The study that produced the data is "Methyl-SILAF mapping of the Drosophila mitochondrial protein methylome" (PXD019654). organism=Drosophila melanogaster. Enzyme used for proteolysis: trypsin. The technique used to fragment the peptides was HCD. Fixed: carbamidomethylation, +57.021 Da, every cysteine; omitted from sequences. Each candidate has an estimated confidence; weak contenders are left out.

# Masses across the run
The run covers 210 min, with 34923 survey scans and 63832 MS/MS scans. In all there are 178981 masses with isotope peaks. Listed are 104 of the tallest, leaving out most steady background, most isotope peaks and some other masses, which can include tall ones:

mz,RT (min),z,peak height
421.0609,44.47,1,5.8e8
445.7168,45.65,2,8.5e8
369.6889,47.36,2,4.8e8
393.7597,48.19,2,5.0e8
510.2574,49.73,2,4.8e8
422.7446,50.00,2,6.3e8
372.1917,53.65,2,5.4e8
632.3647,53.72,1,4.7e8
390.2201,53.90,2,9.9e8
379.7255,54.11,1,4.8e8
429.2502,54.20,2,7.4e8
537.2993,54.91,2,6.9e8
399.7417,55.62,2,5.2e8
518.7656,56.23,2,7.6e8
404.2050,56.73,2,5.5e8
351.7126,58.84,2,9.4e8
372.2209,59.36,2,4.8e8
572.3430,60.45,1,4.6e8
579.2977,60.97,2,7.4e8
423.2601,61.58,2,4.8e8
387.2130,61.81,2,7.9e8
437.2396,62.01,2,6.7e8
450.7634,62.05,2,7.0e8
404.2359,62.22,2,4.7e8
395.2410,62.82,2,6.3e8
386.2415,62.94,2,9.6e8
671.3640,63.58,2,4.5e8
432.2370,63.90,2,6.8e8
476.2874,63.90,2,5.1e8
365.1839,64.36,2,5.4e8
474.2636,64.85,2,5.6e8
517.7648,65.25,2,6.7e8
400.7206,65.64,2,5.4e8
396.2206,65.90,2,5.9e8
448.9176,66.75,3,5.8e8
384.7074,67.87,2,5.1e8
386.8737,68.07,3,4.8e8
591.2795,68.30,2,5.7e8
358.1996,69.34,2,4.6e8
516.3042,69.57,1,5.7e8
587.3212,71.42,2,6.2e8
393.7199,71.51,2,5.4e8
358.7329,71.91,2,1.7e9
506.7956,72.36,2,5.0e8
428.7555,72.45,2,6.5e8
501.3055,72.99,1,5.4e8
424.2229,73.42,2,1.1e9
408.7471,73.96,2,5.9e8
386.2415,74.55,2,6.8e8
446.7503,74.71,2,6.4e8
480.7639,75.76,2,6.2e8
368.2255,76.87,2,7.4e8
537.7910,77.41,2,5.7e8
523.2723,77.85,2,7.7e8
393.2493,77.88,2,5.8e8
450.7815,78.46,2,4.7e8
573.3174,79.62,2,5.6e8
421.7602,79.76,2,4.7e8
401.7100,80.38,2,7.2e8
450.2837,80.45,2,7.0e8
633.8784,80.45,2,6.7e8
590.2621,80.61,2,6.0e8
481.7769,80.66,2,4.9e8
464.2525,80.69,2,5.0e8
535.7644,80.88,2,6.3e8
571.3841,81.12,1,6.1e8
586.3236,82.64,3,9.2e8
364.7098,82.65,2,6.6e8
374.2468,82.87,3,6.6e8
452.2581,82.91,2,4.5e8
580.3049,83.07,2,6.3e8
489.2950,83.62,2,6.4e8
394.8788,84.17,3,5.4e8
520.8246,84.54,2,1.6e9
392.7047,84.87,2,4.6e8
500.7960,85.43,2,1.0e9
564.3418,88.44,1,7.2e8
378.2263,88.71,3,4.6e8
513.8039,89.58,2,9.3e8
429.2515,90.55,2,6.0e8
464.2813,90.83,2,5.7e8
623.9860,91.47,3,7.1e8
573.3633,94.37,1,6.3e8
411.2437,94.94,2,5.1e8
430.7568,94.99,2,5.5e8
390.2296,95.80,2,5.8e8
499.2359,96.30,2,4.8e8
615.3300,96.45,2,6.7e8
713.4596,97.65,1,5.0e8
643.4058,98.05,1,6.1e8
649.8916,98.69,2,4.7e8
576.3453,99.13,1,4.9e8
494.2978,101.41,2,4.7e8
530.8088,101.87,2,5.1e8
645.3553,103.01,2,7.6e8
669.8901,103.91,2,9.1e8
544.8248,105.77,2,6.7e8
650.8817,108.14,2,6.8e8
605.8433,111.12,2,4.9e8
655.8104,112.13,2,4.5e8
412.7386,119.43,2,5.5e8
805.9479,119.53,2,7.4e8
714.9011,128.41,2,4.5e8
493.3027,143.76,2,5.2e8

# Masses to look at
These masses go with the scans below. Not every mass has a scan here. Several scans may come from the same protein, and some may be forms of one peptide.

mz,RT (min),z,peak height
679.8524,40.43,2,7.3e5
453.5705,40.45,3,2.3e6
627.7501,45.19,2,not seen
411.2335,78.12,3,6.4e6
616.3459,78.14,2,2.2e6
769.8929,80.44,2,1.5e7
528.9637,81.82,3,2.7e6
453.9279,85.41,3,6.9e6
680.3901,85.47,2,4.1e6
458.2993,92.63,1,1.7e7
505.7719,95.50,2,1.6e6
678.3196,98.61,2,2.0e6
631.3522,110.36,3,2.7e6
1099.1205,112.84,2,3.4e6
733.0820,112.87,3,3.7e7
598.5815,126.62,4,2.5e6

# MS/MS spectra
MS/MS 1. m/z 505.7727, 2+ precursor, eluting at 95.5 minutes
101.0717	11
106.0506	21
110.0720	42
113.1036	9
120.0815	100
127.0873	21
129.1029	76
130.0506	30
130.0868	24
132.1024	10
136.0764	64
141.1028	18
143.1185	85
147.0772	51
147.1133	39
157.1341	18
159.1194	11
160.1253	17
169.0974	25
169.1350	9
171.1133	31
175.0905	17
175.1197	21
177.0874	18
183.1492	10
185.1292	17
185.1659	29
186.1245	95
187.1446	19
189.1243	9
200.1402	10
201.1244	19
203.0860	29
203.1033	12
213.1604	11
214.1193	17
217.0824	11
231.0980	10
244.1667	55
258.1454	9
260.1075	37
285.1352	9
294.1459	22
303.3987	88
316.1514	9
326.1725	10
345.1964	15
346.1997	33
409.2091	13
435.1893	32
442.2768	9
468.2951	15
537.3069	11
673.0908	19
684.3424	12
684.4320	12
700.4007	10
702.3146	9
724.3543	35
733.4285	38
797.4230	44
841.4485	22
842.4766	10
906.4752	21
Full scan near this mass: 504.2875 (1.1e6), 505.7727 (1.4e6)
Likeliest peptide: NVLM(+15.99)NYLK - 0.98
From: Mitochondrial-processing peptidase subunit alpha (Mppa, Q7K3W2)
Assignments:
101.0717	11	?
106.0506	21	?
110.0720	42	?
113.1036	9	?
120.0815	100	?
127.0873	21	?
129.1029	76	y1-H2O
130.0506	30	?
130.0868	24	y1-NH3
132.1024	10	?
136.0764	64	immonium Y
141.1028	18	?
143.1185	85	?
147.0772	51	?
147.1133	39	y1
157.1341	18	?
159.1194	11	?
160.1253	17	?
169.0974	25	?
169.1350	9	?
171.1133	31	?
175.0905	17	?
175.1197	21	?
177.0874	18	?
183.1492	10	?
185.1292	17	?
185.1659	29	?
186.1245	95	a2
187.1446	19	?
189.1243	9	?
200.1402	10	?
201.1244	19	?
203.0860	29	?
203.1033	12	?
213.1604	11	?
214.1193	17	b2
217.0824	11	?
231.0980	10	?
244.1667	55	?
258.1454	9	?
260.1075	37	?
285.1352	9	?
294.1459	22	?
303.3987	88	?
316.1514	9	?
326.1725	10	?
345.1964	15	?
346.1997	33	?
409.2091	13	?
435.1893	32	?
442.2768	9	?
468.2951	15	?
537.3069	11	y4
673.0908	19	?
684.3424	12	y5
684.4320	12	?
700.4007	10	?
702.3146	9	?
724.3543	35	?
733.4285	38	y6-CH4SO
797.4230	44	y6
841.4485	22	?
842.4766	10	?
906.4752	21	?

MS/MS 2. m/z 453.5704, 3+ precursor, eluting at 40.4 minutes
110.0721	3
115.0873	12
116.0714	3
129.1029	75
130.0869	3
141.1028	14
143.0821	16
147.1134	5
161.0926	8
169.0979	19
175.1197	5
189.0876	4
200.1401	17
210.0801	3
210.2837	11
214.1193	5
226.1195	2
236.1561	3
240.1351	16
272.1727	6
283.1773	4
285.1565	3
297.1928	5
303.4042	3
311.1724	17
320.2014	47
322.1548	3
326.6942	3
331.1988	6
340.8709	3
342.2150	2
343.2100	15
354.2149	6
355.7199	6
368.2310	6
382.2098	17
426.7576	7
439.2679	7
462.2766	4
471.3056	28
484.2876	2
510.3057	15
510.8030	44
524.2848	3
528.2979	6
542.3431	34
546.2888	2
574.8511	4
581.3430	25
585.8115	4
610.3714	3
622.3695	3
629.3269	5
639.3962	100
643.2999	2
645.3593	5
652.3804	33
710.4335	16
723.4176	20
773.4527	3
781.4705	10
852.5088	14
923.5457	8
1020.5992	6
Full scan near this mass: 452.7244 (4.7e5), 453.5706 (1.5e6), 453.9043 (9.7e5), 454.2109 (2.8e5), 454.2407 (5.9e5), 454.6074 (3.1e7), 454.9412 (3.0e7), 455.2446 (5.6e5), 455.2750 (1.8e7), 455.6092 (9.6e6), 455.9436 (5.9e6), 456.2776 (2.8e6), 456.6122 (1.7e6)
Likeliest peptide: TSDGPQKVNTPSK - 0.90
From: Mitochondrial-processing peptidase subunit alpha (Mppa, Q7K3W2)
Assignments:
110.0721	3	?
115.0873	12	?
116.0714	3	?
129.1029	75	y1-H2O
130.0869	3	y1-NH3
141.1028	14	?
143.0821	16	?
147.1134	5	y1
161.0926	8	a2
169.0979	19	?
175.1197	5	?
189.0876	4	b2
200.1401	17	?
210.0801	3	?
210.2837	11	?
214.1193	5	?
226.1195	2	?
236.1561	3	?
240.1351	16	?
272.1727	6	?
283.1773	4	?
285.1565	3	?
297.1928	5	?
303.4042	3	?
311.1724	17	?
320.2014	47	?
322.1548	3	?
326.6942	3	?
331.1988	6	y3
340.8709	3	?
342.2150	2	?
343.2100	15	?
354.2149	6	?
355.7199	6	?
368.2310	6	?
382.2098	17	?
426.7576	7	?
439.2679	7	?
462.2766	4	?
471.3056	28	?
484.2876	2	?
510.3057	15	?
510.8030	44	?
524.2848	3	?
528.2979	6	y10++
542.3431	34	?
546.2888	2	y5
574.8511	4	?
581.3430	25	?
585.8115	4	y11++
610.3714	3	?
622.3695	3	?
629.3269	5	y12++
639.3962	100	?
643.2999	2	?
645.3593	5	y6
652.3804	33	?
710.4335	16	?
723.4176	20	?
773.4527	3	y7
781.4705	10	?
852.5088	14	?
923.5457	8	?
1020.5992	6	?

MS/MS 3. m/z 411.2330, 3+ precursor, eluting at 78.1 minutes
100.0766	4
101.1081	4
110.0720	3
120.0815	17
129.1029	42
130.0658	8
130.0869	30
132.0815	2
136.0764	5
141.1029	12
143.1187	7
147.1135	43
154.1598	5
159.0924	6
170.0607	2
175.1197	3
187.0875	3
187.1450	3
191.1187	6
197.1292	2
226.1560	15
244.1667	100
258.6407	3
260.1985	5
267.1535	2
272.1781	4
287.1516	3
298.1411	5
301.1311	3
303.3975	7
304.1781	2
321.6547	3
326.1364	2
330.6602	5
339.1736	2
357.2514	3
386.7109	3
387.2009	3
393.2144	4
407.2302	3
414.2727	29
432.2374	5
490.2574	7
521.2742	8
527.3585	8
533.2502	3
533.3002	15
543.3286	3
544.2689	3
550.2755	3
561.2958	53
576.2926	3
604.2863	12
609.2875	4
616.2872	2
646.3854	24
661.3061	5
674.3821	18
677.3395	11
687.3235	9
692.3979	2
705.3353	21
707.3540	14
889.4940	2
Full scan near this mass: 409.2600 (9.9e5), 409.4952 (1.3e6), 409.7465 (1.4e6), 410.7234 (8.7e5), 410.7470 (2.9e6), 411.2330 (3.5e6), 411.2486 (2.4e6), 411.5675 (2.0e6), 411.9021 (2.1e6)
Likeliest peptide: AFRDNTLGLPK - 0.99
From: Mitochondrial-processing peptidase subunit alpha (Mppa, Q7K3W2)
Assignments:
100.0766	4	?
101.1081	4	immonium K
110.0720	3	?
120.0815	17	immonium F
129.1029	42	y1-H2O
130.0658	8	?
130.0869	30	y1-NH3
132.0815	2	?
136.0764	5	?
141.1029	12	?
143.1187	7	?
147.1135	43	y1
154.1598	5	?
159.0924	6	?
170.0607	2	?
175.1197	3	?
187.0875	3	?
187.1450	3	?
191.1187	6	a2
197.1292	2	?
226.1560	15	y2-H2O
244.1667	100	y2
258.6407	3	?
260.1985	5	?
267.1535	2	?
272.1781	4	?
287.1516	3	?
298.1411	5	?
301.1311	3	?
303.3975	7	?
304.1781	2	int(FR)
321.6547	3	?
326.1364	2	?
330.6602	5	?
339.1736	2	?
357.2514	3	y3
386.7109	3	?
387.2009	3	?
393.2144	4	?
407.2302	3	?
414.2727	29	y4
432.2374	5	?
490.2574	7	?
521.2742	8	?
527.3585	8	y5
533.2502	3	int(FRDN)
533.3002	15	?
543.3286	3	?
544.2689	3	?
550.2755	3	?
561.2958	53	?
576.2926	3	a5
604.2863	12	b5
609.2875	4	?
616.2872	2	?
646.3854	24	?
661.3061	5	?
674.3821	18	?
677.3395	11	a6
687.3235	9	b6-H2O
692.3979	2	?
705.3353	21	b6
707.3540	14	?
889.4940	2	?

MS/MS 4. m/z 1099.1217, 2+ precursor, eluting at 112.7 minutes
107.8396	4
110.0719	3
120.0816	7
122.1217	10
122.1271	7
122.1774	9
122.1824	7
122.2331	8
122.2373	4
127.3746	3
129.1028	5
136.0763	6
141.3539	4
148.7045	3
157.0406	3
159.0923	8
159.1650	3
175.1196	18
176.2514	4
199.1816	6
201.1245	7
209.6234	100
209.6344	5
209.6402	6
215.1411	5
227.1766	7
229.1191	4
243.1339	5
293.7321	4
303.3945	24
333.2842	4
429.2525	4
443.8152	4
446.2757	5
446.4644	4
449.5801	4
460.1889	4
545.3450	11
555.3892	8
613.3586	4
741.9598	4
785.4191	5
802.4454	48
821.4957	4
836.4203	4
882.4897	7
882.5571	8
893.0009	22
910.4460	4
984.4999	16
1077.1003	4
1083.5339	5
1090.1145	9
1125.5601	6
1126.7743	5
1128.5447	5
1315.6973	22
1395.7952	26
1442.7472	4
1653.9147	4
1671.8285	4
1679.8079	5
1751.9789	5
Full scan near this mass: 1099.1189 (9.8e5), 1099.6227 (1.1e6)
Likeliest peptide: LLADVTLRPTLSDQEVSLAR - 0.90
From: Mitochondrial-processing peptidase subunit alpha (Mppa, Q7K3W2)
Assignments:
107.8396	4	?
110.0719	3	?
120.0816	7	?
122.1217	10	?
122.1271	7	?
122.1774	9	?
122.1824	7	?
122.2331	8	?
122.2373	4	?
127.3746	3	?
129.1028	5	?
136.0763	6	?
141.3539	4	?
148.7045	3	?
157.0406	3	?
159.0923	8	?
159.1650	3	?
175.1196	18	y1
176.2514	4	?
199.1816	6	a2
201.1245	7	?
209.6234	100	?
209.6344	5	?
209.6402	6	?
215.1411	5	?
227.1766	7	b2
229.1191	4	?
243.1339	5	?
293.7321	4	?
303.3945	24	?
333.2842	4	?
429.2525	4	y4-NH3
443.8152	4	?
446.2757	5	y4
446.4644	4	?
449.5801	4	?
460.1889	4	?
545.3450	11	y5
555.3892	8	?
613.3586	4	b6
741.9598	4	?
785.4191	5	y7-NH3
802.4454	48	y7
821.4957	4	?
836.4203	4	?
882.4897	7	?
882.5571	8	b8
893.0009	22	y16++
910.4460	4	?
984.4999	16	?
1077.1003	4	?
1083.5339	5	?
1090.1145	9	p-H2O++
1125.5601	6	?
1126.7743	5	?
1128.5447	5	?
1315.6973	22	y12
1395.7952	26	b13
1442.7472	4	?
1653.9147	4	?
1671.8285	4	?
1679.8079	5	?
1751.9789	5	b16

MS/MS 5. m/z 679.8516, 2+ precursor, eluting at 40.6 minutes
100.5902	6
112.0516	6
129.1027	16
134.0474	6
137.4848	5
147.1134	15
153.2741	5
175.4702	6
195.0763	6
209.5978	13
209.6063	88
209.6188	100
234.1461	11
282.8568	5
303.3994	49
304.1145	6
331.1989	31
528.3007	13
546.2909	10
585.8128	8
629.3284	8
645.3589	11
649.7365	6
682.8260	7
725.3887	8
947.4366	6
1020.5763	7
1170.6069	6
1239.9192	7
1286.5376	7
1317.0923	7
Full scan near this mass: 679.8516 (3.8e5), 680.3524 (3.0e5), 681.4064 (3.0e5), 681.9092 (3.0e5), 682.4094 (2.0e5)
Same neutral mass as scan 2, at another charge and at about the same time. Recurring here: that scan's y1, y3, y5, y6, y10++, y11++ and y12++.
Likeliest peptide: TSDGPQKVNTPSK - 0.99
From: Mitochondrial-processing peptidase subunit alpha (Mppa, Q7K3W2)
Assignments:
100.5902	6	?
112.0516	6	?
129.1027	16	y1-H2O
134.0474	6	?
137.4848	5	?
147.1134	15	y1
153.2741	5	?
175.4702	6	?
195.0763	6	?
209.5978	13	?
209.6063	88	?
209.6188	100	?
234.1461	11	y2
282.8568	5	?
303.3994	49	?
304.1145	6	b3
331.1989	31	y3
528.3007	13	y10++
546.2909	10	y5
585.8128	8	y11++
629.3284	8	y12++
645.3589	11	y6
649.7365	6	?
682.8260	7	?
725.3887	8	?
947.4366	6	?
1020.5763	7	?
1170.6069	6	y11
1239.9192	7	?
1286.5376	7	?
1317.0923	7	?

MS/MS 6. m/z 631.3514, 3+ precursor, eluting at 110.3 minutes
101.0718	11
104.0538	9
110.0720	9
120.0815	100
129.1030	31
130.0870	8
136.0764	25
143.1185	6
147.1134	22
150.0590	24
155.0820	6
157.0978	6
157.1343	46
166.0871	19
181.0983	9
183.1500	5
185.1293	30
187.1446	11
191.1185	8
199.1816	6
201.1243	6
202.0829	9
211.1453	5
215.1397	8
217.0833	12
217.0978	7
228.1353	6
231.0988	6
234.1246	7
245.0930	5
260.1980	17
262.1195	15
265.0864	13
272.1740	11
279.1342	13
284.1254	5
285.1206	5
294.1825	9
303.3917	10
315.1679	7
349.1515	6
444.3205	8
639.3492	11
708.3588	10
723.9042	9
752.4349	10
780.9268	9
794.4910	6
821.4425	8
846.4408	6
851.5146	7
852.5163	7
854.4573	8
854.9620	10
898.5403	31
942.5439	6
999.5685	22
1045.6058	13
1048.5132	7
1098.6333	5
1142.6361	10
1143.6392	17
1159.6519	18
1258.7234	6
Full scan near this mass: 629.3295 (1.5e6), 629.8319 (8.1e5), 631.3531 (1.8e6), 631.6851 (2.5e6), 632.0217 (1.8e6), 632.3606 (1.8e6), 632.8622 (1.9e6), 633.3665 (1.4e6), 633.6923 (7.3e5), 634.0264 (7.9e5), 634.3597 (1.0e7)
Likeliest peptide: LAFNSTVNFPNKDAILK - 0.99
From: Mitochondrial-processing peptidase subunit alpha (Mppa, Q7K3W2)
Assignments:
101.0718	11	?
104.0538	9	?
110.0720	9	?
120.0815	100	immonium F
129.1030	31	y1-H2O
130.0870	8	y1-NH3
136.0764	25	?
143.1185	6	?
147.1134	22	y1
150.0590	24	?
155.0820	6	?
157.0978	6	?
157.1343	46	a2
166.0871	19	?
181.0983	9	?
183.1500	5	?
185.1293	30	b2
187.1446	11	y3++
191.1185	8	?
199.1816	6	?
201.1243	6	int(TV)
202.0829	9	int(NS)
211.1453	5	?
215.1397	8	?
217.0833	12	?
217.0978	7	?
228.1353	6	?
231.0988	6	?
234.1246	7	int(FN-CO)
245.0930	5	?
260.1980	17	y2
262.1195	15	int(FN)
265.0864	13	?
272.1740	11	?
279.1342	13	?
284.1254	5	?
285.1206	5	?
294.1825	9	?
303.3917	10	?
315.1679	7	int(TVN)
349.1515	6	int(FNS)
444.3205	8	y4
639.3492	11	int(PNKDAI)
708.3588	10	?
723.9042	9	y13++
752.4349	10	?
780.9268	9	y14++
794.4910	6	?
821.4425	8	?
846.4408	6	?
851.5146	7	?
852.5163	7	?
854.4573	8	y15++
854.9620	10	y15++ M+1
898.5403	31	y8
942.5439	6	?
999.5685	22	?
1045.6058	13	y9
1048.5132	7	?
1098.6333	5	?
1142.6361	10	?
1143.6392	17	?
1159.6519	18	y10
1258.7234	6	y11

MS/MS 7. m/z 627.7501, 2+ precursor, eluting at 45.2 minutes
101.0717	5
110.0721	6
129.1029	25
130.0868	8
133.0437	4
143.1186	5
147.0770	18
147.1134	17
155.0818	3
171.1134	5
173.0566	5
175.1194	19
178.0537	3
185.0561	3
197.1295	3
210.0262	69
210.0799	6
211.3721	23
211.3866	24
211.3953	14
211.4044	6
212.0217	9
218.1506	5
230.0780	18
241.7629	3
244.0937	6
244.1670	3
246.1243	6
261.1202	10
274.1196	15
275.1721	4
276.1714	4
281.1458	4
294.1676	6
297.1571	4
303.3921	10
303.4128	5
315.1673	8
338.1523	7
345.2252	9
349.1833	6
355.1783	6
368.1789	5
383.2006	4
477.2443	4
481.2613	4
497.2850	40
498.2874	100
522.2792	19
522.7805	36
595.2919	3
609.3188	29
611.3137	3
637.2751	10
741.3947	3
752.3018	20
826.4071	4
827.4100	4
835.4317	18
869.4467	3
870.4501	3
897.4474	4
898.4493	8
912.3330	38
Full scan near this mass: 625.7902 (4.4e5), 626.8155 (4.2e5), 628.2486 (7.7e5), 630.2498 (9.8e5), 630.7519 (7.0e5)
Likeliest peptide: N(+0.98)GGICDCQSSR - 0.98
From: Mitochondrial-processing peptidase subunit alpha (Mppa, Q7K3W2)
Assignments:
101.0717	5	immonium Q
110.0721	6	?
129.1029	25	?
130.0868	8	?
133.0437	4	immonium C(cam)
143.1186	5	?
147.0770	18	?
147.1134	17	?
155.0818	3	?
171.1134	5	?
173.0566	5	b2
175.1194	19	y1
178.0537	3	?
185.0561	3	?
197.1295	3	?
210.0262	69	?
210.0799	6	?
211.3721	23	?
211.3866	24	?
211.3953	14	?
211.4044	6	?
212.0217	9	?
218.1506	5	?
230.0780	18	b3
241.7629	3	?
244.0937	6	?
244.1670	3	?
246.1243	6	?
261.1202	10	?
274.1196	15	?
275.1721	4	?
276.1714	4	?
281.1458	4	?
294.1676	6	?
297.1571	4	?
303.3921	10	?
303.4128	5	?
315.1673	8	?
338.1523	7	?
345.2252	9	?
349.1833	6	y3
355.1783	6	?
368.1789	5	?
383.2006	4	?
477.2443	4	y4
481.2613	4	?
497.2850	40	?
498.2874	100	?
522.2792	19	?
522.7805	36	?
595.2919	3	?
609.3188	29	?
611.3137	3	?
637.2751	10	y5
741.3947	3	?
752.3018	20	y6
826.4071	4	?
827.4100	4	?
835.4317	18	?
869.4467	3	?
870.4501	3	?
897.4474	4	?
898.4493	8	?
912.3330	38	y7

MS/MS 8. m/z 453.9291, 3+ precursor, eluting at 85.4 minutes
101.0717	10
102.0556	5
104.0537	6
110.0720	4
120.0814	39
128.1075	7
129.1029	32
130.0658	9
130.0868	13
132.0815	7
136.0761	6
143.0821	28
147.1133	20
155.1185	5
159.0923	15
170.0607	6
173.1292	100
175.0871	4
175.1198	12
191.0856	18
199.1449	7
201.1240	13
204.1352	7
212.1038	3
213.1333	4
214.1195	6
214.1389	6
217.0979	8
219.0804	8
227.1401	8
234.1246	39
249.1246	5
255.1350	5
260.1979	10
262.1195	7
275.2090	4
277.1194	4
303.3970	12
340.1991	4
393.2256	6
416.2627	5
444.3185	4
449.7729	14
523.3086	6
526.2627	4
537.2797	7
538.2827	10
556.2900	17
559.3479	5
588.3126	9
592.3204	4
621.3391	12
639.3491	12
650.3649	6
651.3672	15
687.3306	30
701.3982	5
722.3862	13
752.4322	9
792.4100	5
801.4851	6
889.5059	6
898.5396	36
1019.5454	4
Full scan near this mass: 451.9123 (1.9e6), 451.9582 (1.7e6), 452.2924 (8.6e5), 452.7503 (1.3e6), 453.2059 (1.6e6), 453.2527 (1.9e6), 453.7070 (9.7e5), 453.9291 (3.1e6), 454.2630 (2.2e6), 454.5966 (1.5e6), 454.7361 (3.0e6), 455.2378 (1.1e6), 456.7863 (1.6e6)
Against scan 6, this peptide measures about 532.27 Da lighter. Shared peaks include scan 6's y1, y2, y4 and y8.
Likeliest peptide: TVNFPNKDAILK - 0.99
From: Mitochondrial-processing peptidase subunit alpha (Mppa, Q7K3W2)
Assignments:
101.0717	10	?
102.0556	5	?
104.0537	6	?
110.0720	4	?
120.0814	39	immonium F
128.1075	7	?
129.1029	32	y1-H2O
130.0658	9	?
130.0868	13	y1-NH3
132.0815	7	?
136.0761	6	?
143.0821	28	?
147.1133	20	y1
155.1185	5	?
159.0923	15	?
170.0607	6	?
173.1292	100	a2
175.0871	4	?
175.1198	12	?
191.0856	18	?
199.1449	7	?
201.1240	13	b2
204.1352	7	?
212.1038	3	?
213.1333	4	?
214.1195	6	?
214.1389	6	?
217.0979	8	?
219.0804	8	?
227.1401	8	?
234.1246	39	?
249.1246	5	?
255.1350	5	?
260.1979	10	y2
262.1195	7	?
275.2090	4	?
277.1194	4	?
303.3970	12	?
340.1991	4	int(PNK)
393.2256	6	?
416.2627	5	?
444.3185	4	y4
449.7729	14	y8++
523.3086	6	y9++
526.2627	4	int(PNKDA)
537.2797	7	?
538.2827	10	?
556.2900	17	?
559.3479	5	y5
588.3126	9	?
592.3204	4	?
621.3391	12	?
639.3491	12	int(PNKDAI)
650.3649	6	?
651.3672	15	?
687.3306	30	?
701.3982	5	?
722.3862	13	?
752.4322	9	?
792.4100	5	?
801.4851	6	y7
889.5059	6	?
898.5396	36	y8
1019.5454	4	?

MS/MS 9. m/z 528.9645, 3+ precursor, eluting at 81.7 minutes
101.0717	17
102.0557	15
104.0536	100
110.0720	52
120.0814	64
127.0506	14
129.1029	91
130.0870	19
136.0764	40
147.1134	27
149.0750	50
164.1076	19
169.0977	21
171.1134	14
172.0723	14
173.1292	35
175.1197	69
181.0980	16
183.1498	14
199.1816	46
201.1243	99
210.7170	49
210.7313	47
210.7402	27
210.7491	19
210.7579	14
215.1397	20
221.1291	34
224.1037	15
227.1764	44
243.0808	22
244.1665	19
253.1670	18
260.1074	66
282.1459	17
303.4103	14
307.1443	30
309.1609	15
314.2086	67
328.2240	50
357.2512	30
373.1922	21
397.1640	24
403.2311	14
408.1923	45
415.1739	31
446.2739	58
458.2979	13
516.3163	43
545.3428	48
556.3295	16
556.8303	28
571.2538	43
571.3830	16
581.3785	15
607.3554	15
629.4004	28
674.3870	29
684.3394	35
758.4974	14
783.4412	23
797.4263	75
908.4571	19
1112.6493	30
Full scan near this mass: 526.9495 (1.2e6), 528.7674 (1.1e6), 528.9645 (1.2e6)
Relative to scan 4, the neutral mass is about 612.36 Da lighter. The peaks in common include scan 4's y1, y4 and y5. Moved by the same mass: that scan's b13 to 783.44 (b7 here).
Likeliest peptide: LRPTLSDQEVSLAR - 0.90
From: Mitochondrial-processing peptidase subunit alpha (Mppa, Q7K3W2)
Assignments:
101.0717	17	immonium Q
102.0557	15	immonium E
104.0536	100	?
110.0720	52	?
120.0814	64	?
127.0506	14	?
129.1029	91	?
130.0870	19	?
136.0764	40	?
147.1134	27	?
149.0750	50	?
164.1076	19	?
169.0977	21	?
171.1134	14	?
172.0723	14	?
173.1292	35	?
175.1197	69	y1
181.0980	16	?
183.1498	14	?
199.1816	46	?
201.1243	99	?
210.7170	49	?
210.7313	47	?
210.7402	27	?
210.7491	19	?
210.7579	14	?
215.1397	20	?
221.1291	34	?
224.1037	15	?
227.1764	44	?
243.0808	22	?
244.1665	19	?
253.1670	18	b2-NH3
260.1074	66	?
282.1459	17	?
303.4103	14	?
307.1443	30	?
309.1609	15	?
314.2086	67	?
328.2240	50	?
357.2512	30	?
373.1922	21	?
397.1640	24	?
403.2311	14	?
408.1923	45	?
415.1739	31	?
446.2739	58	y4
458.2979	13	?
516.3163	43	?
545.3428	48	y5
556.3295	16	?
556.8303	28	?
571.2538	43	?
571.3830	16	?
581.3785	15	b5
607.3554	15	?
629.4004	28	?
674.3870	29	y6
684.3394	35	?
758.4974	14	?
783.4412	23	b7
797.4263	75	?
908.4571	19	?
1112.6493	30	?

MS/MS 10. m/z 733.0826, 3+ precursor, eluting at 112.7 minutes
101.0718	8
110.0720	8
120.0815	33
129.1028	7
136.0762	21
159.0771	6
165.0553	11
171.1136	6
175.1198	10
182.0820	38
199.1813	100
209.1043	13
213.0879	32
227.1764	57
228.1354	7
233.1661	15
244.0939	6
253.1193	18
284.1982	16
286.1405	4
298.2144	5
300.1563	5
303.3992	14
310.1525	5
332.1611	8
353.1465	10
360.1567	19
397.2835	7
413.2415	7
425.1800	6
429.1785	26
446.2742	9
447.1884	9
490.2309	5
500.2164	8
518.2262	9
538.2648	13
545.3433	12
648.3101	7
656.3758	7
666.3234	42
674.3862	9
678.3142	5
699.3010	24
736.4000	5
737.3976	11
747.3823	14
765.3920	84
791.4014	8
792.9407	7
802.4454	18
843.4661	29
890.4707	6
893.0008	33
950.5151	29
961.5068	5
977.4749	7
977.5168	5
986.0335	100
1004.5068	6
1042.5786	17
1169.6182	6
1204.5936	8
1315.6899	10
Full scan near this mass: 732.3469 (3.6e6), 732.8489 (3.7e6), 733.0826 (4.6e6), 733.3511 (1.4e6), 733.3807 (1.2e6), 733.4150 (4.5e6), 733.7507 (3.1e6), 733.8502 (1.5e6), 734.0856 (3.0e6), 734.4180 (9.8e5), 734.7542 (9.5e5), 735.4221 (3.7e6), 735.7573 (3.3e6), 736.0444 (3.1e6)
Same neutral mass as scan 4, at another charge and at about the same time. The peaks in common include scan 4's b2, y1, y4, y5, y7, y12 and y16++.
Likeliest peptide: LLADVTLRPTLSDQEVSLAR - 0.99
From: Mitochondrial-processing peptidase subunit alpha (Mppa, Q7K3W2)
Assignments:
101.0718	8	immonium Q
110.0720	8	?
120.0815	33	?
129.1028	7	?
136.0762	21	?
159.0771	6	?
165.0553	11	?
171.1136	6	?
175.1198	10	y1
182.0820	38	?
199.1813	100	a2
209.1043	13	?
213.0879	32	?
227.1764	57	b2
228.1354	7	?
233.1661	15	?
244.0939	6	int(DQ)
253.1193	18	?
284.1982	16	?
286.1405	4	int(ADV)
298.2144	5	b3
300.1563	5	int(LAD)
303.3992	14	?
310.1525	5	?
332.1611	8	?
353.1465	10	?
360.1567	19	?
397.2835	7	?
413.2415	7	b4
425.1800	6	?
429.1785	26	?
446.2742	9	y4
447.1884	9	?
490.2309	5	?
500.2164	8	?
518.2262	9	?
538.2648	13	?
545.3433	12	y5
648.3101	7	?
656.3758	7	y6-H2O
666.3234	42	?
674.3862	9	y6
678.3142	5	?
699.3010	24	?
736.4000	5	y13++
737.3976	11	?
747.3823	14	?
765.3920	84	?
791.4014	8	?
792.9407	7	y14++
802.4454	18	y7
843.4661	29	y15++
890.4707	6	?
893.0008	33	y16++
950.5151	29	y17++
961.5068	5	?
977.4749	7	?
977.5168	5	y18-NH3++
986.0335	100	y18++
1004.5068	6	y9
1042.5786	17	y19++
1169.6182	6	?
1204.5936	8	?
1315.6899	10	y12

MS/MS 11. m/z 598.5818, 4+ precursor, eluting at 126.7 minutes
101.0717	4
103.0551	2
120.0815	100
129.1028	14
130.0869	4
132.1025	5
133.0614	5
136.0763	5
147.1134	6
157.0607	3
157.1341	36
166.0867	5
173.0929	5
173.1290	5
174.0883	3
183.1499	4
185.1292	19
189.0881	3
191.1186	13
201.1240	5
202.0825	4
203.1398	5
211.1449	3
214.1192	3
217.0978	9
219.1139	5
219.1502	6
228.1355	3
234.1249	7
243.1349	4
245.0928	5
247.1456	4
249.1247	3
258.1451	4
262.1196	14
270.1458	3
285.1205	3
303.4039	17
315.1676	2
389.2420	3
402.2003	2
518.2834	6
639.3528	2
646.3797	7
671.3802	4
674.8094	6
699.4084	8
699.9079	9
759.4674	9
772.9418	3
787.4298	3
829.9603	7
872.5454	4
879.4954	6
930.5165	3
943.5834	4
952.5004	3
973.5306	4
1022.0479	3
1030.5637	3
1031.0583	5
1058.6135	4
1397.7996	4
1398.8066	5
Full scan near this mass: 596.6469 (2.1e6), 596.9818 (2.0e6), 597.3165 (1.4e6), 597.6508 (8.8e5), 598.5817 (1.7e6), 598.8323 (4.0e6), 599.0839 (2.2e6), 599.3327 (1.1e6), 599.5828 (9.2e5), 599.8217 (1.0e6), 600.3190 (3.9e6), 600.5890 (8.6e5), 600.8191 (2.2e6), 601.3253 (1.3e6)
Against scan 6, this peptide measures about 499.27 Da heavier. Recurring here: that scan's b2 and y1. Moved by the same mass, divided by the ion's charge: that scan's y2 to 759.47 (y6 here), y4 to 943.58 (y8 here), y8 to 1397.80 (y12 here), y13++ to 973.53 (y17++ here), y14++ to 1030.56 (y18++ here).
Likeliest peptide: LAFNSTVNFPNKDAILKELEK - 0.99
From: Mitochondrial-processing peptidase subunit alpha (Mppa, Q7K3W2)
Assignments:
101.0717	4	?
103.0551	2	?
120.0815	100	immonium F
129.1028	14	y1-H2O
130.0869	4	y1-NH3
132.1025	5	?
133.0614	5	?
136.0763	5	?
147.1134	6	y1
157.0607	3	?
157.1341	36	a2
166.0867	5	?
173.0929	5	?
173.1290	5	int(TV-CO)
174.0883	3	int(NS-CO)
183.1499	4	?
185.1292	19	b2
189.0881	3	int(ST)
191.1186	13	int(AF-CO)
201.1240	5	int(TV)
202.0825	4	int(NS)
203.1398	5	?
211.1449	3	?
214.1192	3	int(VN)
217.0978	9	?
219.1139	5	int(AF)
219.1502	6	?
228.1355	3	?
234.1249	7	int(FN-CO)
243.1349	4	int(EL)
245.0928	5	?
247.1456	4	?
249.1247	3	?
258.1451	4	y2-H2O
262.1196	14	int(FN)
270.1458	3	?
285.1205	3	?
303.4039	17	?
315.1676	2	int(TVN)
389.2420	3	y3
402.2003	2	int(NSTV)
518.2834	6	y4
639.3528	2	int(PNKDAI)
646.3797	7	y5
671.3802	4	?
674.8094	6	?
699.4084	8	y12++
699.9079	9	y12++ M+1
759.4674	9	y6
772.9418	3	y13++
787.4298	3	?
829.9603	7	y14++
872.5454	4	y7
879.4954	6	y15++
930.5165	3	?
943.5834	4	y8
952.5004	3	?
973.5306	4	y17++
1022.0479	3	y18-NH3++
1030.5637	3	y18++
1031.0583	5	y18++ M+1
1058.6135	4	y9
1397.7996	4	y12
1398.8066	5	y12 M+1

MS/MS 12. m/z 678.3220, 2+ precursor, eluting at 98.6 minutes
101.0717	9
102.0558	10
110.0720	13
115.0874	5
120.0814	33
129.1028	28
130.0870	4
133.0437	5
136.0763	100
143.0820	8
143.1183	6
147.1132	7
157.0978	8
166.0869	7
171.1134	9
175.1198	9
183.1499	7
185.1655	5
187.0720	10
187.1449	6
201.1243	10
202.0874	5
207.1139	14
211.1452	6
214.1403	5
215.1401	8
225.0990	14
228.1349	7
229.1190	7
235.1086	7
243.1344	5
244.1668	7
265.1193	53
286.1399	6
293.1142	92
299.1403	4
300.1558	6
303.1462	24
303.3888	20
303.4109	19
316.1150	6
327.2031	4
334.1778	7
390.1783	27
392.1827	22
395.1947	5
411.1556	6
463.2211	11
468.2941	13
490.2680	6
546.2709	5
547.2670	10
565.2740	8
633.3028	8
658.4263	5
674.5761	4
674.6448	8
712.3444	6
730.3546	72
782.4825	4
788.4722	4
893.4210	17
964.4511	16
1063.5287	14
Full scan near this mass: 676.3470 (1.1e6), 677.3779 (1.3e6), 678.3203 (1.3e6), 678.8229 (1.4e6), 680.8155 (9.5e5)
Likeliest peptide: YEVAYPSGVSHF - 0.99
From: Mitochondrial-processing peptidase subunit alpha (Mppa, Q7K3W2)
Assignments:
101.0717	9	?
102.0558	10	immonium E
110.0720	13	immonium H
115.0874	5	?
120.0814	33	immonium F
129.1028	28	int(GV-CO)
130.0870	4	?
133.0437	5	?
136.0763	100	immonium Y
143.0820	8	?
143.1183	6	int(VA-CO)
147.1132	7	?
157.0978	8	int(GV)
166.0869	7	y1
171.1134	9	int(VA)
175.1198	9	?
183.1499	7	?
185.1655	5	?
187.0720	10	?
187.1449	6	?
201.1243	10	int(EV-CO)
202.0874	5	?
207.1139	14	int(AY-CO)
211.1452	6	?
214.1403	5	?
215.1401	8	?
225.0990	14	int(SH)
228.1349	7	?
229.1190	7	int(EV)
235.1086	7	int(AY)
243.1344	5	?
244.1668	7	?
265.1193	53	a2
286.1399	6	?
293.1142	92	b2
299.1403	4	?
300.1558	6	int(EVA)
303.1462	24	y2
303.3888	20	?
303.4109	19	?
316.1150	6	?
327.2031	4	?
334.1778	7	int(VAY)
390.1783	27	y3
392.1827	22	b3
395.1947	5	?
411.1556	6	?
463.2211	11	b4
468.2941	13	?
490.2680	6	?
546.2709	5	y5
547.2670	10	?
565.2740	8	int(PSGVSH)
633.3028	8	y6
658.4263	5	?
674.5761	4	?
674.6448	8	?
712.3444	6	y7-H2O
730.3546	72	y7
782.4825	4	?
788.4722	4	?
893.4210	17	y8
964.4511	16	y9
1063.5287	14	y10

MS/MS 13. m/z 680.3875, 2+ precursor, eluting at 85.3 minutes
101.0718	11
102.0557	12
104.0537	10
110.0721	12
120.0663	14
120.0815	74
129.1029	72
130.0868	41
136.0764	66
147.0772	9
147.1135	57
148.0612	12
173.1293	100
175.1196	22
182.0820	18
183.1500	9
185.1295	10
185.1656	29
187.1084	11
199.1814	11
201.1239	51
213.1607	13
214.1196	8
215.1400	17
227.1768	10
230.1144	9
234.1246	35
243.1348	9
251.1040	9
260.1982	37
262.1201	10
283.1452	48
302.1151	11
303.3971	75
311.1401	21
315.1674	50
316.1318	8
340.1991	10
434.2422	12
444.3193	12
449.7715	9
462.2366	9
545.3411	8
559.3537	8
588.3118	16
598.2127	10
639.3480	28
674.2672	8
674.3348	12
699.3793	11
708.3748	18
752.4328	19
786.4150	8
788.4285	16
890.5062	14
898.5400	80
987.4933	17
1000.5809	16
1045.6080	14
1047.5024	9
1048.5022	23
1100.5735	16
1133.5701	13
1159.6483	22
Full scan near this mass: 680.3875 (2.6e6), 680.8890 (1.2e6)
Same neutral mass as scan 8, in a different charge state and at about the same time. Recurring here: scan 8's b2, y1, y2, y4, y8 and y8++.
Likeliest peptide: TVNFPNKDAILK - 0.99
From: Mitochondrial-processing peptidase subunit alpha (Mppa, Q7K3W2)
Assignments:
101.0718	11	?
102.0557	12	?
104.0537	10	?
110.0721	12	?
120.0663	14	?
120.0815	74	immonium F
129.1029	72	y1-H2O
130.0868	41	y1-NH3
136.0764	66	?
147.0772	9	?
147.1135	57	y1
148.0612	12	?
173.1293	100	a2
175.1196	22	?
182.0820	18	?
183.1500	9	?
185.1295	10	int(AI)
185.1656	29	?
187.1084	11	?
199.1814	11	int(IL-CO)
201.1239	51	b2
213.1607	13	?
214.1196	8	int(VN)
215.1400	17	?
227.1768	10	int(IL)
230.1144	9	?
234.1246	35	int(NF-CO)
243.1348	9	?
251.1040	9	?
260.1982	37	y2
262.1201	10	int(NF)
283.1452	48	?
302.1151	11	?
303.3971	75	?
311.1401	21	?
315.1674	50	b3
316.1318	8	?
340.1991	10	int(PNK)
434.2422	12	a4
444.3193	12	y4
449.7715	9	y8++
462.2366	9	b4
545.3411	8	?
559.3537	8	?
588.3118	16	?
598.2127	10	?
639.3480	28	int(PNKDAI)
674.2672	8	?
674.3348	12	?
699.3793	11	?
708.3748	18	?
752.4328	19	?
786.4150	8	?
788.4285	16	?
890.5062	14	?
898.5400	80	y8
987.4933	17	b9
1000.5809	16	?
1045.6080	14	y9
1047.5024	9	?
1048.5022	23	?
1100.5735	16	b10
1133.5701	13	?
1159.6483	22	y10

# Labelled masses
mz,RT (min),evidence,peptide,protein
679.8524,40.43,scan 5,TSDGPQKVNTPSK,Mppa
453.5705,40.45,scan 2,TSDGPQKVNTPSK,Mppa
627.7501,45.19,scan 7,N(+0.98)GGICDCQSSR,Mppa
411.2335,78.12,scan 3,AFRDNTLGLPK,Mppa
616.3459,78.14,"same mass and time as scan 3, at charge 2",AFRDNTLGLPK,Mppa
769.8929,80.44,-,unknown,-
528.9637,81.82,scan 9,LRPTLSDQEVSLAR,Mppa
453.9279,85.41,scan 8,TVNFPNKDAILK,Mppa
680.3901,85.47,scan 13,TVNFPNKDAILK,Mppa
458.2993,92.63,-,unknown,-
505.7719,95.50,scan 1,NVLM(+15.99)NYLK,Mppa
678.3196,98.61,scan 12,YEVAYPSGVSHF,Mppa
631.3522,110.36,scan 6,LAFNSTVNFPNKDAILK,Mppa
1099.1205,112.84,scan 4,LLADVTLRPTLSDQEVSLAR,Mppa
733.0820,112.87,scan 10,LLADVTLRPTLSDQEVSLAR,Mppa
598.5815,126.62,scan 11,LAFNSTVNFPNKDAILKELEK,Mppa

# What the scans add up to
- Scans 1, 2, 3, 4, 5, 6, 7, 8, 9, 10, 11, 12 and 13: 10 peptides of Mitochondrial-processing peptidase subunit alpha (Mppa, Q7K3W2). These scans cover residues 51-63, 127-138, 142-173, 193-212, 240-250 and 263-270 of its 556 residues.